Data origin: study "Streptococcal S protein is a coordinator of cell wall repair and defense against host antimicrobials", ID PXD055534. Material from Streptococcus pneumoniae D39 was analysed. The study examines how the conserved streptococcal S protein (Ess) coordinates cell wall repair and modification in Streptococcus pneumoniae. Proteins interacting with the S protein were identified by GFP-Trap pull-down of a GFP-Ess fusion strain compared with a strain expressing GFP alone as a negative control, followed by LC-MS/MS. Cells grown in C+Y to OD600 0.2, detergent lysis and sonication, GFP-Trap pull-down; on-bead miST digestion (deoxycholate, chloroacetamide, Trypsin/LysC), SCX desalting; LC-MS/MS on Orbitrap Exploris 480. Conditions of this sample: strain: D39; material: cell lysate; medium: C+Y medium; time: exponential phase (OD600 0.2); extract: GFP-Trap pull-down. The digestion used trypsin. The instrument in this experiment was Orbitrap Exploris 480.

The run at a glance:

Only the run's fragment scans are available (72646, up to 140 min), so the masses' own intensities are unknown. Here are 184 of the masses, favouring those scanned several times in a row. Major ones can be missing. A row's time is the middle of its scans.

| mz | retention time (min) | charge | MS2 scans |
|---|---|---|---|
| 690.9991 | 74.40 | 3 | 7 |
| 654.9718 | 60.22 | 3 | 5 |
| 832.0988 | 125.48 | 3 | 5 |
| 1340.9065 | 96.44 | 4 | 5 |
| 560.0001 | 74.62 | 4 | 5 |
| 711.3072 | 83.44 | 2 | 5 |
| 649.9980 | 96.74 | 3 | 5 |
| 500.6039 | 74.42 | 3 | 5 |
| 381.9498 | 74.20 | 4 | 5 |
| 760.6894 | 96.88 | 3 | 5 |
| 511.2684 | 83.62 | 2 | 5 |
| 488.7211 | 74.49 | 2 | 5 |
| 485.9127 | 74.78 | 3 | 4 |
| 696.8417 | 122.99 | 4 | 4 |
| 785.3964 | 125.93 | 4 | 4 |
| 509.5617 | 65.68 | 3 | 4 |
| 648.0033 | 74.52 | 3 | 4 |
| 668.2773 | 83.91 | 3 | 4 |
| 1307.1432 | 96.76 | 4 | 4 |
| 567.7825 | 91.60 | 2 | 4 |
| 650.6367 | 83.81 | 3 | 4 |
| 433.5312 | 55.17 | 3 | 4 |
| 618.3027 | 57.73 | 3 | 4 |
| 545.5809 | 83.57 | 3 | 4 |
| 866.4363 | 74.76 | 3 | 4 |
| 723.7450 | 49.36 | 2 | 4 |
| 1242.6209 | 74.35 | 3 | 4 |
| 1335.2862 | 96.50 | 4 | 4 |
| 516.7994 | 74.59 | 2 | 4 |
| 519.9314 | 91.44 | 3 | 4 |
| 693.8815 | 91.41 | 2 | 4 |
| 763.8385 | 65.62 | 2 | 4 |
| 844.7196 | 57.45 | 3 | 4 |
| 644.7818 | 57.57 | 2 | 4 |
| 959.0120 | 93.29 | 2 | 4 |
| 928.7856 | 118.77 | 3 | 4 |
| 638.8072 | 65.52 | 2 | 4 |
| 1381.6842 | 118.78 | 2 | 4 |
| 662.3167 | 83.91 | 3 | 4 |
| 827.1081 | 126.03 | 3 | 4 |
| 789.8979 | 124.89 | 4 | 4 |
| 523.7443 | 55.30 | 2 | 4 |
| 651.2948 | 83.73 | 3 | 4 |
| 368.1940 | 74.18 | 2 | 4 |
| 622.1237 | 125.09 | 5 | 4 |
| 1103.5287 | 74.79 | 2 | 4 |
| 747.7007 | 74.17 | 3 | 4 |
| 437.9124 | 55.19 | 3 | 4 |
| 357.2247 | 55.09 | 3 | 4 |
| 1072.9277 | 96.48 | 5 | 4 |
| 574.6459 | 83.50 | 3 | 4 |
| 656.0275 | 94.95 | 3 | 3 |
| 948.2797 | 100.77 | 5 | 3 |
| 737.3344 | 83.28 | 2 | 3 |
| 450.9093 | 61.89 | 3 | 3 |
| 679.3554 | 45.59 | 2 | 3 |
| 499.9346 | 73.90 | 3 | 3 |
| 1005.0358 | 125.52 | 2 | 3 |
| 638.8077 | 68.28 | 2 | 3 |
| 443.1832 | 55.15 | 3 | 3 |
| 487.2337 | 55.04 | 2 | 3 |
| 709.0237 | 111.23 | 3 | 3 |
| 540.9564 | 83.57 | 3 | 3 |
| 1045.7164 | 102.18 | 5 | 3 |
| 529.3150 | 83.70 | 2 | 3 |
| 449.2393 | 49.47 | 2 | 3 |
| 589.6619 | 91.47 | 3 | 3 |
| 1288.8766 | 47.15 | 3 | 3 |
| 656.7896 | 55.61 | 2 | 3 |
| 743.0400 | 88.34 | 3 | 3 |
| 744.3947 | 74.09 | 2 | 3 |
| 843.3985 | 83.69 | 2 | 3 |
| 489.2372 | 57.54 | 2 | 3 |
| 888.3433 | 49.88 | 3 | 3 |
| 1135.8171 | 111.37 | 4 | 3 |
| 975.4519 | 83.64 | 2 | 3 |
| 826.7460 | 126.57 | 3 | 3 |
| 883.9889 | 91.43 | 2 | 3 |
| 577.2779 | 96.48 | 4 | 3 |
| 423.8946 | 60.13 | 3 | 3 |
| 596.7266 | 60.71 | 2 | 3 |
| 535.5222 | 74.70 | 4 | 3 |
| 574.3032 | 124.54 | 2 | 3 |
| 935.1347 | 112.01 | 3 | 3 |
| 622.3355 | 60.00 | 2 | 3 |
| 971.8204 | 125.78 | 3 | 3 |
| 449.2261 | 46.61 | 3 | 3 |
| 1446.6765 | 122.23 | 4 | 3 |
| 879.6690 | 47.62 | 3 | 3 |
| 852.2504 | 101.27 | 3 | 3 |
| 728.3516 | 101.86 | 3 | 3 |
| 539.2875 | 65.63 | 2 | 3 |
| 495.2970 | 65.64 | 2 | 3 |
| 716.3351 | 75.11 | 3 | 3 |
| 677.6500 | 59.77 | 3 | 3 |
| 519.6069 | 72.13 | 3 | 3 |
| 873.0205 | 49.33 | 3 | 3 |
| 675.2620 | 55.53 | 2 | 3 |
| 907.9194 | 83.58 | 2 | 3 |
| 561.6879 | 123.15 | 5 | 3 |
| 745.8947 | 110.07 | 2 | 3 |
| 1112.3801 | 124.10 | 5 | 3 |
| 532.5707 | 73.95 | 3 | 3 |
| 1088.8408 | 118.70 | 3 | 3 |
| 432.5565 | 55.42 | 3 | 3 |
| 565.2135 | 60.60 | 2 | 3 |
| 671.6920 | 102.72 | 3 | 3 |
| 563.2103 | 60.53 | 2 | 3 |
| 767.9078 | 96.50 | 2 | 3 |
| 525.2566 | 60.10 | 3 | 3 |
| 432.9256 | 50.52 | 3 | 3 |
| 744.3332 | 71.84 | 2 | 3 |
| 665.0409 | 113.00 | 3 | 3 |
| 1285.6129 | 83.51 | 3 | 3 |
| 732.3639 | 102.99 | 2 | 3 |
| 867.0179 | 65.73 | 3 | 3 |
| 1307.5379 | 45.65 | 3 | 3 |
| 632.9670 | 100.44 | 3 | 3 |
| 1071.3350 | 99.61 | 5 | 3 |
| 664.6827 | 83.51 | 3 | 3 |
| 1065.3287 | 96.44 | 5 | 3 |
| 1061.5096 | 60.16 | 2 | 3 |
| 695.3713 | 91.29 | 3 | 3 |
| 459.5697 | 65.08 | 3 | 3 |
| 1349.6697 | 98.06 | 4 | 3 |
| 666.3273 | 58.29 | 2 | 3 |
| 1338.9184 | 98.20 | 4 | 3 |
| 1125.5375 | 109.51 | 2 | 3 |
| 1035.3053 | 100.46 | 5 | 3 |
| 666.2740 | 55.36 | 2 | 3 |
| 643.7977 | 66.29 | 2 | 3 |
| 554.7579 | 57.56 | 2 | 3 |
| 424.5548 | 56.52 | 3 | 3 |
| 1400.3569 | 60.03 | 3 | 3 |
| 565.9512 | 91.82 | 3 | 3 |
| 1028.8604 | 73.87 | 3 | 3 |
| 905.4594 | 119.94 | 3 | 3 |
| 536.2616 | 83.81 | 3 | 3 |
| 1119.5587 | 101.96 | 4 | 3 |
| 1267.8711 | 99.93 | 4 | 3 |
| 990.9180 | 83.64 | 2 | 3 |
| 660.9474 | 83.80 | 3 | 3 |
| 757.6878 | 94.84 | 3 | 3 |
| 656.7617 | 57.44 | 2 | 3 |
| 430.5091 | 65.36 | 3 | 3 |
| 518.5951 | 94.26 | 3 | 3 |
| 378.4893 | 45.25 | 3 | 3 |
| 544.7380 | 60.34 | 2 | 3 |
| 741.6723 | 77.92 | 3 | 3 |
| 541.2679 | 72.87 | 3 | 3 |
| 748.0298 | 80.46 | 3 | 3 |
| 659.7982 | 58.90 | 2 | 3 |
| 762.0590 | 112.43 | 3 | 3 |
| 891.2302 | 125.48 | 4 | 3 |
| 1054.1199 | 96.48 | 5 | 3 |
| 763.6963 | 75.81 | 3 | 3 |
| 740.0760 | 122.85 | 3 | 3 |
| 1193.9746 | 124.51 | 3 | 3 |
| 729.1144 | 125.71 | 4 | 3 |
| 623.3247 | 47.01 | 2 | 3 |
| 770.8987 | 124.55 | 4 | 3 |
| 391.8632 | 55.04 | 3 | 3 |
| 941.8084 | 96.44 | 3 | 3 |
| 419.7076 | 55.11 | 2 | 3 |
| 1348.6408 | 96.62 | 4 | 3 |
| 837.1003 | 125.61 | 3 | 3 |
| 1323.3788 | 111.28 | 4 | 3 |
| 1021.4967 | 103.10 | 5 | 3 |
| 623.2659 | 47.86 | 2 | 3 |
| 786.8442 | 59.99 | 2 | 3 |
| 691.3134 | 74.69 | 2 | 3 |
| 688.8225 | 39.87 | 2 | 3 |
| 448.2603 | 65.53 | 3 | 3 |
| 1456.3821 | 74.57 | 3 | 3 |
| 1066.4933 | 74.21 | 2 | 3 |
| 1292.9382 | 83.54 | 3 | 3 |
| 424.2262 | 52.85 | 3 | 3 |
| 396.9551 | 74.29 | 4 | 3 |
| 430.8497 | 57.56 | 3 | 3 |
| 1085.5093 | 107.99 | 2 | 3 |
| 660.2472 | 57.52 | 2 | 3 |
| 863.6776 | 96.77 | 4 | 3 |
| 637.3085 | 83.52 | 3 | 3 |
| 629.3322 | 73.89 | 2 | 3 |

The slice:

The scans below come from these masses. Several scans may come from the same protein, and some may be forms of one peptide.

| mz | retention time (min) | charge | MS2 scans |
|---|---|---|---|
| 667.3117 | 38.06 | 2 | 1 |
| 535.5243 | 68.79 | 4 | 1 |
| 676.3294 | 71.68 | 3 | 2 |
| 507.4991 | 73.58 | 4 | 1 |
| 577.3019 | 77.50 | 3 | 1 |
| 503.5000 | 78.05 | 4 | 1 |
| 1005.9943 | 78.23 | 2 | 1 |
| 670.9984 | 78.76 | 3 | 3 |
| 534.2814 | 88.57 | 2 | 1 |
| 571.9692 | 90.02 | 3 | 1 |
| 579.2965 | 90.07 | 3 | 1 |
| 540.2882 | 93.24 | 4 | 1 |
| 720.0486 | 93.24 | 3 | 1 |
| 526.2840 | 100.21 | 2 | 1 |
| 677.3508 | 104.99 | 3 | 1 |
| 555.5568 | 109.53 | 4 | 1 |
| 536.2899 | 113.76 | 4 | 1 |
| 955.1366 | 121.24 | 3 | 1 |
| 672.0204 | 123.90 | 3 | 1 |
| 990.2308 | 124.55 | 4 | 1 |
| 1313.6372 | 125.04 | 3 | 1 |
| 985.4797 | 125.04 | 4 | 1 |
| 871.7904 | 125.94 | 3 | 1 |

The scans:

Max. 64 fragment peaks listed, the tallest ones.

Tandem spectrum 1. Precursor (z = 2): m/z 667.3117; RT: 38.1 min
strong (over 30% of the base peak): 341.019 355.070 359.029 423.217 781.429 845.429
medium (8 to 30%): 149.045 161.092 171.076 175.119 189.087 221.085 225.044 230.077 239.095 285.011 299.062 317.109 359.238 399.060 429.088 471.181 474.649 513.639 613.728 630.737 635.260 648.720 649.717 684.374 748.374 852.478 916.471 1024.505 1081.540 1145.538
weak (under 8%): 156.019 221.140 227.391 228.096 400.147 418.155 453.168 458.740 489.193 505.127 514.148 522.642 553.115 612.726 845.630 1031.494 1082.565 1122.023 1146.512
Labelled peaks:
175.119	y1+
359.238	y3+
748.374	y7+
845.429	y8+
423.217	y8++
916.471	y9+
458.740	y9++
1031.494	y10+
1145.538	y12+
189.087	b2+
418.155	b5+
489.193	b6+
684.374	y7-CH4SO+
781.429	y8-CH4SO+
1081.540	y12-CH4SO+
171.076	b2-H2O+
228.096	b3-H2O+
400.147	b5-H2O+
471.181	b6-H2O+
161.092	a2+
230.077	internal-GGD
317.109	internal-SGGD
First choice: TSGGDAPGM[Oxidation]NAAIR [high, 95%]
Source protein: ATP-dependent 6-phosphofructokinase (pfkA, Q04L24)

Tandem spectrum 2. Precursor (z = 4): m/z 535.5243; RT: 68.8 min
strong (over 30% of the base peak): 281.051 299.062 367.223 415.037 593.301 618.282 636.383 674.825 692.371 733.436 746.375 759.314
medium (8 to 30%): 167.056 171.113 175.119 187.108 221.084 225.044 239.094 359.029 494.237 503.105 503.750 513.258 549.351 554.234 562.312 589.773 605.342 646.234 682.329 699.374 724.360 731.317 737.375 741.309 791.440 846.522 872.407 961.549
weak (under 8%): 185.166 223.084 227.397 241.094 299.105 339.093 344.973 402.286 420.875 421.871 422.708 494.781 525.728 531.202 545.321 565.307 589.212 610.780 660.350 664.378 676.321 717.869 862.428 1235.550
Labelled peaks: -
First choice: no peptide assigned

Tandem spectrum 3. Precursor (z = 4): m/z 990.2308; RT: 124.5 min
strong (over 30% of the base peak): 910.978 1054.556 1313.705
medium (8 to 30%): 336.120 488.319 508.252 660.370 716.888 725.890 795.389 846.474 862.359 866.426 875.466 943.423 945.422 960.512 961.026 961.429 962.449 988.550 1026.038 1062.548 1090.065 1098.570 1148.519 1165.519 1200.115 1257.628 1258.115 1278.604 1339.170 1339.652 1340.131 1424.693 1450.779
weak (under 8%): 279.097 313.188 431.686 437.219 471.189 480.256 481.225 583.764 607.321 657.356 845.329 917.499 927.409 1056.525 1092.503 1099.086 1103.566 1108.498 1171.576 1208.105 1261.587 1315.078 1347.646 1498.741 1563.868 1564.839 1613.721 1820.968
Labelled peaks:
488.319	y4+
660.370	y6+
846.474	y8+
917.499	y9+
988.550	y10+
1103.566	y11+
1313.705	y13+
657.356	y13++
1450.779	y14+
725.890	y14++
1563.868	y15+
875.466	y17++
1820.968	y18+
910.978	y18++
960.512	y19++
1026.038	y20++
1054.556	y21++
1090.065	y22++
1171.576	y23++
1200.115	y24++
1257.628	y25++
1339.170	y26++
313.188	b3+
862.359	b8+
961.429	b9+
1108.498	b10+
1165.519	b11+
1278.604	b12+
1613.721	b15+
716.888	y14-H2O++
845.329	b8-NH3+
943.423	b9-H2O+
1261.587	b12-NH3+
279.097	internal-YD
336.120	internal-YDG
First choice: QAISEGM[Oxidation]EVFGIYDGYAGMVAGEIHPLDAASVGDIISR isolated at M+3 [very high, 98%]
Source protein: ATP-dependent 6-phosphofructokinase (pfkA, Q04L24)

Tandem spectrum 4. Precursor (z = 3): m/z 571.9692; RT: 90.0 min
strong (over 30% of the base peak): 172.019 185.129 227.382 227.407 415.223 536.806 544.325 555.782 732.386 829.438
Labelled peaks:
544.325	y5+
732.386	y7+
829.438	y8+
415.223	y8++
185.129	b2+
First choice: IAVLTSGGDAPGMNAAIR [low, 60%]
Source protein: ATP-dependent 6-phosphofructokinase (pfkA, Q04L24), if the peptide is right

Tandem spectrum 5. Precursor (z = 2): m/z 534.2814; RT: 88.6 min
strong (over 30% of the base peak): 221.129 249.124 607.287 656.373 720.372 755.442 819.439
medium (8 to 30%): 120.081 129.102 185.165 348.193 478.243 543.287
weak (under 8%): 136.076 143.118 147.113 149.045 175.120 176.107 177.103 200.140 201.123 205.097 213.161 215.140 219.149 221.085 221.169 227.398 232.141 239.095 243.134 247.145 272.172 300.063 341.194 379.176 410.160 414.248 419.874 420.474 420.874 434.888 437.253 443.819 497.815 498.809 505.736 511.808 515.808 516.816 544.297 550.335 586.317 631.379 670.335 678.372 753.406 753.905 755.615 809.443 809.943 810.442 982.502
Labelled peaks:
175.120	y1+
232.141	y2+
379.176	y3+
478.243	y4+
607.287	y5+
720.372	y6+
819.439	y7+
249.124	b2+
348.193	b3+
414.248	y4-CH4SO+
543.287	y5-CH4SO+
656.373	y6-CH4SO+
755.442	y7-CH4SO+
221.129	a2+
185.165	internal-VI-CO
213.161	internal-VI
215.140	internal-IE-CO
219.149	internal-FV-CO
243.134	internal-IE
247.145	internal-FV
120.081	imm F
First choice: TFVIEVM[Oxidation]GR [very high, 99%]
Source protein: ATP-dependent 6-phosphofructokinase (pfkA, Q04L24)

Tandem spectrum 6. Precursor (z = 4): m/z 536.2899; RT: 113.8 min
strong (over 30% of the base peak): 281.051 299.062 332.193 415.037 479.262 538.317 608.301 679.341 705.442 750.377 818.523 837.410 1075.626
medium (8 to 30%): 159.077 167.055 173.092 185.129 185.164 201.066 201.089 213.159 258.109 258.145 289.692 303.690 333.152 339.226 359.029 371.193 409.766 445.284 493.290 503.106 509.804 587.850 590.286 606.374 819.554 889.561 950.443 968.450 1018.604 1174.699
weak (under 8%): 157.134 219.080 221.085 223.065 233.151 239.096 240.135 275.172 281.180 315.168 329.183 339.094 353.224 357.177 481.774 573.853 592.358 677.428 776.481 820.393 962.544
Labelled peaks:
275.172	y2+
332.193	y3+
479.262	y4+
240.135	y4++
608.301	y5+
679.341	y6+
750.377	y7+
837.410	y8+
968.450	y9+
493.290	b4+
606.374	b5+
303.690	b5++
705.442	b6+
353.224	b6++
818.523	b7+
409.766	b7++
889.561	b8+
445.284	b8++
1018.604	b9+
509.804	b9++
1075.626	b10+
538.317	b10++
1174.699	b11+
587.850	b11++
258.145	y2-NH3+
315.168	y3-NH3+
950.443	y9-H2O+
157.134	internal-LA-CO
159.077	internal-SA
173.092	internal-AE-CO
185.129	internal-LA
185.164	internal-IV-CO
201.089	internal-AE
213.159	internal-IV
219.080	internal-MS
258.109	internal-AEG
357.177	internal-AEGV
371.193	internal-LAEG
First choice: KHNIIVLAEGVMSAAEFGQK [very high, 99%]
Source protein: ATP-dependent 6-phosphofructokinase (pfkA, Q04L24)

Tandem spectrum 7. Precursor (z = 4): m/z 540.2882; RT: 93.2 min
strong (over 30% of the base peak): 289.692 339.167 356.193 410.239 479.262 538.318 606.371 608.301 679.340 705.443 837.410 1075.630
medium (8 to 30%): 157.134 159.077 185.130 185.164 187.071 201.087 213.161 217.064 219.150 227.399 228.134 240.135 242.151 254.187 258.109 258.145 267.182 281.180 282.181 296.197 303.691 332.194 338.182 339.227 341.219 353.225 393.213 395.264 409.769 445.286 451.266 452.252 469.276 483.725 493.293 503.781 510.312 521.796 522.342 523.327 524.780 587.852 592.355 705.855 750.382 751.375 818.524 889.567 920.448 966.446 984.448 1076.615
Against scan 6, this peptide measures about 15.99 Da heavier. The peaks in common include scan 6's b11++, y3+, y4+, y4++, y5+, y6+, y7+ and y8+. Moved by the same mass: that scan's y9+ to 984.448.
Labelled peaks:
332.194	y3+
479.262	y4+
240.135	y4++
608.301	y5+
679.340	y6+
750.382	y7+
837.410	y8+
984.448	y9+
493.293	b4+
606.371	b5+
303.691	b5++
705.443	b6+
353.225	b6++
818.524	b7+
409.769	b7++
889.567	b8+
445.286	b8++
1075.630	b10+
538.318	b10++
587.852	b11++
258.145	y2-NH3+
920.448	y9-CH4SO+
966.446	y9-H2O+
483.725	y9-H2O++
157.134	internal-LA-CO
159.077	internal-SA
185.130	internal-LA
185.164	internal-IV-CO
187.071	internal-EG
201.087	internal-AE
213.161	internal-IV
228.134	internal-NI
258.109	internal-AEG
341.219	internal-NII
First choice: KHNIIVLAEGVM[Oxidation]SAAEFGQK [very high, 99%]
Source protein: ATP-dependent 6-phosphofructokinase (pfkA, Q04L24)

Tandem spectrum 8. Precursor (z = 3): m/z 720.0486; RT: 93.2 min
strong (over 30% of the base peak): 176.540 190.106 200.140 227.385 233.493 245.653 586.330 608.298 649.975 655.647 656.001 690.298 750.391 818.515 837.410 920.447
Same neutral mass as scan 7, in a different charge state and at about the same time. Recurring here: that scan's b7+, y5+, y7+ and y8+.
Labelled peaks:
608.298	y5+
750.391	y7+
837.410	y8+
818.515	b7+
920.447	y9-CH4SO+
First choice: KHNIIVLAEGVM[Oxidation]SAAEFGQK [low, 60%]
Source protein: ATP-dependent 6-phosphofructokinase (pfkA, Q04L24), if the peptide is right

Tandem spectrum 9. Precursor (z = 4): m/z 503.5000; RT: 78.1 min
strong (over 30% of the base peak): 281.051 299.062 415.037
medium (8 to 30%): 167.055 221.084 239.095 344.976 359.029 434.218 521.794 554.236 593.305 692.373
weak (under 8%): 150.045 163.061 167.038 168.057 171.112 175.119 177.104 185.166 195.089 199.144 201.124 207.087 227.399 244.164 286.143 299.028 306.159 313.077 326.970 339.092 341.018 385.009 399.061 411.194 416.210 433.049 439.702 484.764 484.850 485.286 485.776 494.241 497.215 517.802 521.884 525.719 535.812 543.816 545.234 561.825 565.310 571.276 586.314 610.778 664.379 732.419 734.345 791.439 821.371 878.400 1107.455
Labelled peaks:
175.119	y1+
306.159	y2+
434.218	y4+
571.276	y5+
286.143	y5++
734.345	y6+
821.371	y7+
411.194	y7++
878.400	y8+
439.702	y8++
497.215	y9++
525.719	y10++
1107.455	y11+
554.236	y11++
610.778	y12++
195.089	b2+
494.241	b5+
593.305	b6+
692.373	b7+
791.439	b8+
416.210	y4-H2O+
545.234	y11-H2O++
565.310	a6+
664.379	a7+
First choice: HGIEGVVVIGGDGSYHGAMR [very high, 99%]
Source protein: ATP-dependent 6-phosphofructokinase (pfkA, Q04L24)

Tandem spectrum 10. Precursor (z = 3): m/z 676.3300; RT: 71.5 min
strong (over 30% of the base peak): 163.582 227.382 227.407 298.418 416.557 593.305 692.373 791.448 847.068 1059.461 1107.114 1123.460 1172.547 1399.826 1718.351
Against scan 9, this peptide measures about 16.00 Da heavier. Shared peaks include that scan's b6+, b7+ and b8+. Shifted by that mass: that scan's y11+ to 1123.460.
Labelled peaks:
1123.460	y11+
593.305	b6+
692.373	b7+
791.448	b8+
1059.461	y11-CH4SO+
1172.547	y12-CH4SO+
First choice: HGIEGVVVIGGDGSYHGAM[Oxidation]R [low, 60%]
Source protein: ATP-dependent 6-phosphofructokinase (pfkA, Q04L24), if the peptide is right

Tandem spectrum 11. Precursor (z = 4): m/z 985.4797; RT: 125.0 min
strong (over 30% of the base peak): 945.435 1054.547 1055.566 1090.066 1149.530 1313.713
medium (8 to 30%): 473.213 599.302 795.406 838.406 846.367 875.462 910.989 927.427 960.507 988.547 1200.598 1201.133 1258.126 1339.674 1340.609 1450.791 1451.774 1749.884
Labelled peaks:
988.547	y10+
1313.713	y13+
1450.791	y14+
875.462	y17++
910.989	y18++
960.507	y19++
1054.547	y21++
1090.066	y22++
846.367	b8+
945.435	b9+
1149.530	b11+
927.427	b9-H2O+
First choice: QAISEGMEVFGIYDGYAGMVAGEIHPLDAASVGDIISR [high, 90%]
Source protein: ATP-dependent 6-phosphofructokinase (pfkA, Q04L24)

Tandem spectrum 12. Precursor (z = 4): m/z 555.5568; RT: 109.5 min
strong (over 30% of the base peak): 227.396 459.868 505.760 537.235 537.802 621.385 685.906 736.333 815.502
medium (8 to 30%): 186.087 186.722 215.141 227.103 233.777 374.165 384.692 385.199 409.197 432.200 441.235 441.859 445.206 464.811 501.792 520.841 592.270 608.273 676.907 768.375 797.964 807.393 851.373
Labelled peaks:
815.502	y7+
621.385	y11++
685.906	y12++
537.235	b4+
608.273	b5+
736.333	b6+
676.907	y12-H2O++
797.964	y14-NH3++
First choice: YPEFAQLEGQLKGIEQLKK [high, 90%]
Source protein: ATP-dependent 6-phosphofructokinase (pfkA, Q04L24)

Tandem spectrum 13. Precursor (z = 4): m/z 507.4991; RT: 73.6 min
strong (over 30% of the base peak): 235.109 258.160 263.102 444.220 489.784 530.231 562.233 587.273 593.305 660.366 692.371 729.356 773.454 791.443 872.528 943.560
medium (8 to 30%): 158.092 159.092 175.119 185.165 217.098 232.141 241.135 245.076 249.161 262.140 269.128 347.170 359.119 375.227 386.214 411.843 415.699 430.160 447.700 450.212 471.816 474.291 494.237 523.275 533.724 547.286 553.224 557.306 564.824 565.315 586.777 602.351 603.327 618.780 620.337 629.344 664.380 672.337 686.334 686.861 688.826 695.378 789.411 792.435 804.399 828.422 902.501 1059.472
Relative to scan 9, the neutral mass is about 16.00 Da heavier. Shared peaks include scan 9's b5+, b6+, b7+, b8+ and y1+. Shifted by that mass, divided by the ion's charge: scan 9's y4+ to 450.212, y5+ to 587.273, y8++ to 447.700, y10++ to 533.724, y11++ to 562.233.
Labelled peaks:
175.119	y1+
450.212	y4+
587.273	y5+
447.700	y8++
533.724	y10++
562.233	y11++
618.780	y12++
494.237	b5+
593.305	b6+
692.371	b7+
791.443	b8+
158.092	y1-NH3+
386.214	y4-CH4SO+
217.098	y4-NH3++
523.275	y5-CH4SO+
686.334	y6-CH4SO+
415.699	y8-CH4SO++
553.224	y11-H2O++
586.777	y12-CH4SO++
664.380	a7+
First choice: HGIEGVVVIGGDGSYHGAM[Oxidation]R [very high, 99%]
Source protein: ATP-dependent 6-phosphofructokinase (pfkA, Q04L24)
Likely also present: FDENAAVIIREDK (3+), giving y2+ 262.140, b2+ 263.102, y4+ 547.286, y5+ 660.366, y6+ 773.454, y7+ 872.528, y8+ 943.560

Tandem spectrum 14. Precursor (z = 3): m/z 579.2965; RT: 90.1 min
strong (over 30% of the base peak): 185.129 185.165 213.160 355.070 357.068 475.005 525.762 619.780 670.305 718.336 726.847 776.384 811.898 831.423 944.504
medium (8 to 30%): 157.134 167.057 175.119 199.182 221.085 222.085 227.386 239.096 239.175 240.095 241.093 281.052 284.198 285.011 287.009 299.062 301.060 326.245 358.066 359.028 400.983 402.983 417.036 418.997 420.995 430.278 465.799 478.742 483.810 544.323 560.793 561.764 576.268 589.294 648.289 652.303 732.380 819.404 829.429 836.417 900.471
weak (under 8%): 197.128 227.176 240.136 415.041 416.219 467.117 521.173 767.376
Labelled peaks:
175.119	y1+
430.278	y4+
544.323	y5+
732.380	y7+
829.429	y8+
900.471	y9+
576.268	y12++
619.780	y13++
670.305	y14++
726.847	y15++
776.384	y16++
811.898	y17++
185.129	b2+
284.198	b3+
836.417	b9+
718.336	y15-NH3++
767.376	y16-H2O++
157.134	a2+
First choice: IAVLTSGGDAPGMNAAIR with a sodium ion in place of a proton (+21.982 Da); the site is not settled [high, 90%]
Source protein: ATP-dependent 6-phosphofructokinase (pfkA, Q04L24)

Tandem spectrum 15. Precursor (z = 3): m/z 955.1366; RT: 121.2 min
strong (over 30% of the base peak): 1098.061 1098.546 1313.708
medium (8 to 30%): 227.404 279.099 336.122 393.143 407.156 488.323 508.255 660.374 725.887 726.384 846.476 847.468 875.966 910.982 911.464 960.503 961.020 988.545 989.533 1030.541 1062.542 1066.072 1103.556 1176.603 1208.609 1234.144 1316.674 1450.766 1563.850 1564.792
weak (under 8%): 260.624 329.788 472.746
Relative to scan 11, this peptide measures about 1075.50 Da lighter. The peaks in common include that scan's y10+, y13+, y14+, y18++ and y19++.
Labelled peaks:
488.323	y4+
660.374	y6+
846.476	y8+
988.545	y10+
1313.708	y13+
1450.766	y14+
725.887	y14++
1563.850	y15+
910.982	y18++
960.503	y19++
1062.542	y21++
1098.061	y22++
1030.541	y21-CH4SO++
279.099	internal-YD
336.122	internal-YDG
407.156	internal-DGYA
726.384	y14++ 13C
First choice: GIYDGYAGM[Oxidation]VAGEIHPLDAASVGDIISR [high, 90%]
Source protein: ATP-dependent 6-phosphofructokinase (pfkA, Q04L24)

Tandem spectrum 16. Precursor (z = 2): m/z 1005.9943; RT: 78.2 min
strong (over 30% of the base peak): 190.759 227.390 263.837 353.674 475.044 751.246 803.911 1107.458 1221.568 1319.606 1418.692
Labelled peaks:
1107.458	y11+
1319.606	y13+
1418.692	y14+
First choice: HGIEGVVVIGGDGSYHGAMR [low, 60%]
Source protein: ATP-dependent 6-phosphofructokinase (pfkA, Q04L24), if the peptide is right

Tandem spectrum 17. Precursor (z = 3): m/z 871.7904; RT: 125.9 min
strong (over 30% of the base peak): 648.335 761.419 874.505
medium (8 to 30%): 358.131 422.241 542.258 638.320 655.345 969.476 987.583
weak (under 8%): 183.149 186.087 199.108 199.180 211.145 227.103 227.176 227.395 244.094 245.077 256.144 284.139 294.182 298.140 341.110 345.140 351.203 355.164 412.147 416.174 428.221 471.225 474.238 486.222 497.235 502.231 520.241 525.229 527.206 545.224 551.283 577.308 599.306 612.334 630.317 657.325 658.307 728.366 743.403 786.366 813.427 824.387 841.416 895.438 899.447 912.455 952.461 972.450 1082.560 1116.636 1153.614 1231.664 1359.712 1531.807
Labelled peaks:
294.182	y2+
351.203	y3+
422.241	y4+
551.283	y5+
648.335	y6+
761.419	y7+
874.505	y8+
987.583	y9+
1116.636	y10+
1231.664	y11+
1359.712	y13+
1531.807	y15+
186.087	b2+
358.131	b4+
471.225	b5+
542.258	b6+
655.345	b7+
841.416	b8+
912.455	b9+
969.476	b10+
1082.560	b11+
1153.614	b12+
630.317	y6-H2O+
743.403	y7-H2O+
341.110	b4-NH3+
525.229	b6-NH3+
638.320	b7-NH3+
824.387	b8-NH3+
895.438	b9-NH3+
952.461	b10-NH3+
813.427	a8+
183.149	internal-IP-CO
199.108	internal-PE-CO
199.180	internal-II-CO
211.145	internal-IP
227.103	internal-PE
227.176	internal-II
244.094	internal-AGD
245.077	internal-DE
298.140	internal-PEA
345.140	internal-TGAD
355.164	internal-PEAG
502.231	internal-PEAGF
First choice: NAGDIALWAGIATGADEIIIPEAGFK [very high, 99%]
Source protein: ATP-dependent 6-phosphofructokinase (pfkA, Q04L24)

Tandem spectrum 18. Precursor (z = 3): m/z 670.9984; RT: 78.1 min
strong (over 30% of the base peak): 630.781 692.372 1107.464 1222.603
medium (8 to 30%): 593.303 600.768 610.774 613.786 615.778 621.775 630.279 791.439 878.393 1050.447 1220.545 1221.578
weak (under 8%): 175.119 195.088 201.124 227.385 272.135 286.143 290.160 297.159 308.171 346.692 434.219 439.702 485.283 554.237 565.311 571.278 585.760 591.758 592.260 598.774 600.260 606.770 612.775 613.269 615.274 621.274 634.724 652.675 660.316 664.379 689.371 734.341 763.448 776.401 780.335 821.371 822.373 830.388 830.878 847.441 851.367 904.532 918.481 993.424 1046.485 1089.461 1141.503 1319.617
The same neutral mass as scan 9, in a different charge state and at about the same time. Recurring here: scan 9's y5++, y6+, y7+, y8+, y8++, y11+, y11++ and y12++.
Labelled peaks:
175.119	y1+
434.219	y4+
571.278	y5+
286.143	y5++
734.341	y6+
821.371	y7+
878.393	y8+
439.702	y8++
993.424	y9+
1050.447	y10+
1107.464	y11+
554.237	y11++
1220.545	y12+
610.774	y12++
1319.617	y13+
660.316	y13++
195.088	b2+
308.171	b3+
593.303	b6+
297.159	b6++
692.372	b7+
346.692	b7++
791.439	b8+
904.532	b9+
1089.461	y11-H2O+
290.160	b3-H2O+
565.311	a6+
664.379	a7+
763.448	a8+
First choice: HGIEGVVVIGGDGSYHGAMR [very high, 99%]
Source protein: ATP-dependent 6-phosphofructokinase (pfkA, Q04L24)

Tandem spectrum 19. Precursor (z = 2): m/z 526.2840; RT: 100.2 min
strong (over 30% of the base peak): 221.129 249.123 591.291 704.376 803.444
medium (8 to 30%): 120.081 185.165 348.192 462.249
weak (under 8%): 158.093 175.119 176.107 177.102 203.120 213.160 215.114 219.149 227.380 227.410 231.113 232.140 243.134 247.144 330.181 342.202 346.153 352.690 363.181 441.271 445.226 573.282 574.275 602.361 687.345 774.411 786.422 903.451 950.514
Against scan 5, this peptide measures about 15.99 Da lighter. Recurring here: scan 5's b2+, b3+, y1+ and y2+. Shifted by that mass: scan 5's y3+ to 363.181, y4+ to 462.249, y5+ to 591.291, y6+ to 704.376, y7+ to 803.444.
Labelled peaks:
175.119	y1+
232.140	y2+
363.181	y3+
462.249	y4+
591.291	y5+
704.376	y6+
352.690	y6++
803.444	y7+
950.514	y8+
249.123	b2+
348.192	b3+
158.093	y1-NH3+
215.114	y2-NH3+
346.153	y3-NH3+
445.226	y4-NH3+
573.282	y5-H2O+
687.345	y6-NH3+
786.422	y7-NH3+
231.113	b2-H2O+
330.181	b3-H2O+
221.129	a2+
185.165	internal-VI-CO
213.160	internal-VI
219.149	internal-FV-CO
243.134	internal-IE
247.144	internal-FV
342.202	internal-VIE
441.271	internal-VIEV
120.081	imm F
First choice: TFVIEVMGR [very high, 99%]
Source protein: ATP-dependent 6-phosphofructokinase (pfkA, Q04L24)

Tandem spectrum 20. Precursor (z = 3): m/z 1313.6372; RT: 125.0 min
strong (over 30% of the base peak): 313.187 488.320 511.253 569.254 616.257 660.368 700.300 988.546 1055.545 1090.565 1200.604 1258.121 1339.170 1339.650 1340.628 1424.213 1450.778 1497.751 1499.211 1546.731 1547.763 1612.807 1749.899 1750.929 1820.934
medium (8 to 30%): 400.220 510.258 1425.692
Compared with scan 15, the neutral mass is about 1075.50 Da heavier. Recurring here: that scan's y4+, y6+, y10+ and y14+.
Labelled peaks:
488.320	y4+
660.368	y6+
988.546	y10+
1450.778	y14+
1749.899	y17+
1820.934	y18+
1339.170	y26++
1424.213	y28++
1497.751	y29++
313.187	b3+
400.220	b4+
1425.692	b13+
511.253	b5-H2O+
569.254	b6-NH3+
700.300	b7-NH3+
First choice: QAISEGMEVFGIYDGYAGMVAGEIHPLDAASVGDIISR [high, 90%]
Source protein: ATP-dependent 6-phosphofructokinase (pfkA, Q04L24)

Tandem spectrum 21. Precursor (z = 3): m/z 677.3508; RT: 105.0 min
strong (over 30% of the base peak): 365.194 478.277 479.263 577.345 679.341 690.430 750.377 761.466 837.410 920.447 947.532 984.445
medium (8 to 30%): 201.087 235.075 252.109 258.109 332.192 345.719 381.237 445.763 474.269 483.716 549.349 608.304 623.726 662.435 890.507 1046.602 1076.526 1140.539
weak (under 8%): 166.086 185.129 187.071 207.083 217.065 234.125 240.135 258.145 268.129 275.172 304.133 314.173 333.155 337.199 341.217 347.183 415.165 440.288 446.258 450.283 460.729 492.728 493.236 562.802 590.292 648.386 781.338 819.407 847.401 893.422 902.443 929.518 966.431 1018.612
Relative to scan 7, this peptide measures about 128.09 Da lighter. Shared peaks include scan 7's y3+, y4+, y4++, y5+, y6+, y7+, y8+ and y9+. Moved by the same mass, divided by the ion's charge: that scan's b4+ to 365.194 (b3+ here), b5+ to 478.277 (b4+ here), b6+ to 577.345 (b5+ here), b7+ to 690.430 (b6+ here), b7++ to 345.719 (b6++ here).
Labelled peaks:
275.172	y2+
332.192	y3+
479.263	y4+
240.135	y4++
608.304	y5+
679.341	y6+
750.377	y7+
837.410	y8+
984.445	y9+
492.728	y9++
1140.539	y11+
252.109	b2+
365.194	b3+
478.277	b4+
577.345	b5+
690.430	b6+
345.719	b6++
761.466	b7+
381.237	b7++
890.507	b8+
445.763	b8++
947.532	b9+
474.269	b9++
1046.602	b10+
258.145	y2-NH3+
590.292	y5-H2O+
819.407	y8-H2O+
920.447	y9-CH4SO+
966.431	y9-H2O+
460.729	y9-CH4SO++
483.716	y9-H2O++
347.183	b3-H2O+
929.518	b9-H2O+
337.199	a3+
450.283	a4+
549.349	a5+
662.435	a6+
1018.612	a10+
185.129	internal-LA
187.071	internal-EG
201.087	internal-AE
217.065	internal-M[Oxidation]S-H2O
235.075	internal-M[Oxidation]S
258.109	internal-AEG
304.133	internal-GVM[Oxidation]
314.173	internal-LAE
333.155	internal-FGQ
341.217	internal-NII
440.288	internal-NIIV
First choice: HNIIVLAEGVM[Oxidation]SAAEFGQK [very high, 99%]
Source protein: ATP-dependent 6-phosphofructokinase (pfkA, Q04L24)

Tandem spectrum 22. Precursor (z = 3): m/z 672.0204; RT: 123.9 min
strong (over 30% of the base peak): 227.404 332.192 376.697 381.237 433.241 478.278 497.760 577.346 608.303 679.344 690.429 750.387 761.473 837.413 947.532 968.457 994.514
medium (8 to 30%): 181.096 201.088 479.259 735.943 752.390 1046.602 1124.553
Compared with scan 21, this peptide measures about 15.99 Da lighter. The peaks in common include scan 21's b9+, b10+, y3+, y4+, y5+, y6+, y7+ and y8+. Shifted by that mass: that scan's y9+ to 968.457, y11+ to 1124.553.
Labelled peaks:
332.192	y3+
479.259	y4+
608.303	y5+
679.344	y6+
750.387	y7+
837.413	y8+
968.457	y9+
1124.553	y11+
478.278	b4+
577.346	b5+
690.429	b6+
761.473	b7+
381.237	b7++
947.532	b9+
1046.602	b10+
201.088	internal-AE
First choice: HNIIVLAEGVMSAAEFGQK [very high, 99%]
Source protein: ATP-dependent 6-phosphofructokinase (pfkA, Q04L24)

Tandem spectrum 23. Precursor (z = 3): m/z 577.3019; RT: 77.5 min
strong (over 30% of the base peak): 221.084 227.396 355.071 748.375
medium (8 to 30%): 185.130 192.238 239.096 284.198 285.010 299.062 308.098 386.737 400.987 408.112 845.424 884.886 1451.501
Labelled peaks:
748.375	y7+
845.424	y8+
185.130	b2+
284.198	b3+
First choice: IAVLTSGGDAPGM[Oxidation]NAAIR [low, 60%]
Source protein: ATP-dependent 6-phosphofructokinase (pfkA, Q04L24), if the peptide is right

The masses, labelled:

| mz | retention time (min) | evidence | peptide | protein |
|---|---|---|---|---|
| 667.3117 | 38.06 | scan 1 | TSGGDAPGM[Oxidation]NAAIR | pfkA |
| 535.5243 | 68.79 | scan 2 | unlabelled | - |
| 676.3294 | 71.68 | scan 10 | HGIEGVVVIGGDGSYHGAM[Oxidation]R (uncertain) | pfkA, if the peptide is right |
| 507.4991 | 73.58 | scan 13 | HGIEGVVVIGGDGSYHGAM[Oxidation]R | pfkA |
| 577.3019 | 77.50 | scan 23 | IAVLTSGGDAPGM[Oxidation]NAAIR (uncertain) | pfkA, if the peptide is right |
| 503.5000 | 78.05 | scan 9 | HGIEGVVVIGGDGSYHGAMR | pfkA |
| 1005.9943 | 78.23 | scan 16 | HGIEGVVVIGGDGSYHGAMR (uncertain) | pfkA, if the peptide is right |
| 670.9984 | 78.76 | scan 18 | HGIEGVVVIGGDGSYHGAMR | pfkA |
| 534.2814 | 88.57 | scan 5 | TFVIEVM[Oxidation]GR | pfkA |
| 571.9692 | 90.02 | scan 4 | IAVLTSGGDAPGMNAAIR (uncertain) | pfkA, if the peptide is right |
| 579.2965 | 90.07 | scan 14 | IAVLTSGGDAPGMNAAIR and a sodium ion in place of a proton (+21.982 Da), position not fixed by the fragments | pfkA |
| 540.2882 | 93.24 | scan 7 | KHNIIVLAEGVM[Oxidation]SAAEFGQK | pfkA |
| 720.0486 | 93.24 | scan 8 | KHNIIVLAEGVM[Oxidation]SAAEFGQK (uncertain) | pfkA, if the peptide is right |
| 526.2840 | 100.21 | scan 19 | TFVIEVMGR | pfkA |
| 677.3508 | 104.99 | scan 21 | HNIIVLAEGVM[Oxidation]SAAEFGQK | pfkA |
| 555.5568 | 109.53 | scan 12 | YPEFAQLEGQLKGIEQLKK | pfkA |
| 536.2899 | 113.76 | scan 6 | KHNIIVLAEGVMSAAEFGQK | pfkA |
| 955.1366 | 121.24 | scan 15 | GIYDGYAGM[Oxidation]VAGEIHPLDAASVGDIISR | pfkA |
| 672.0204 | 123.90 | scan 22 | HNIIVLAEGVMSAAEFGQK | pfkA |
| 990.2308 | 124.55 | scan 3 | QAISEGM[Oxidation]EVFGIYDGYAGMVAGEIHPLDAASVGDIISR isolated at M+3 | pfkA |
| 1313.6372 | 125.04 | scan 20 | QAISEGMEVFGIYDGYAGMVAGEIHPLDAASVGDIISR | pfkA |
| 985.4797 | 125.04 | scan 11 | QAISEGMEVFGIYDGYAGMVAGEIHPLDAASVGDIISR | pfkA |
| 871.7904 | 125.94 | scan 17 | NAGDIALWAGIATGADEIIIPEAGFK | pfkA |

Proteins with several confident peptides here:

- Scans 1, 3, 5, 6, 7, 9, 11, 12, 13, 14, 15, 17, 18, 19, 20, 21 and 22: 10 peptides of ATP-dependent 6-phosphofructokinase (pfkA, Q04L24). These scans cover residues 4-21, 26-63, 73-111, 163-197 and 214-233 of its 335 residues. Scans 4, 8, 10, 16 and 23 may belong here too.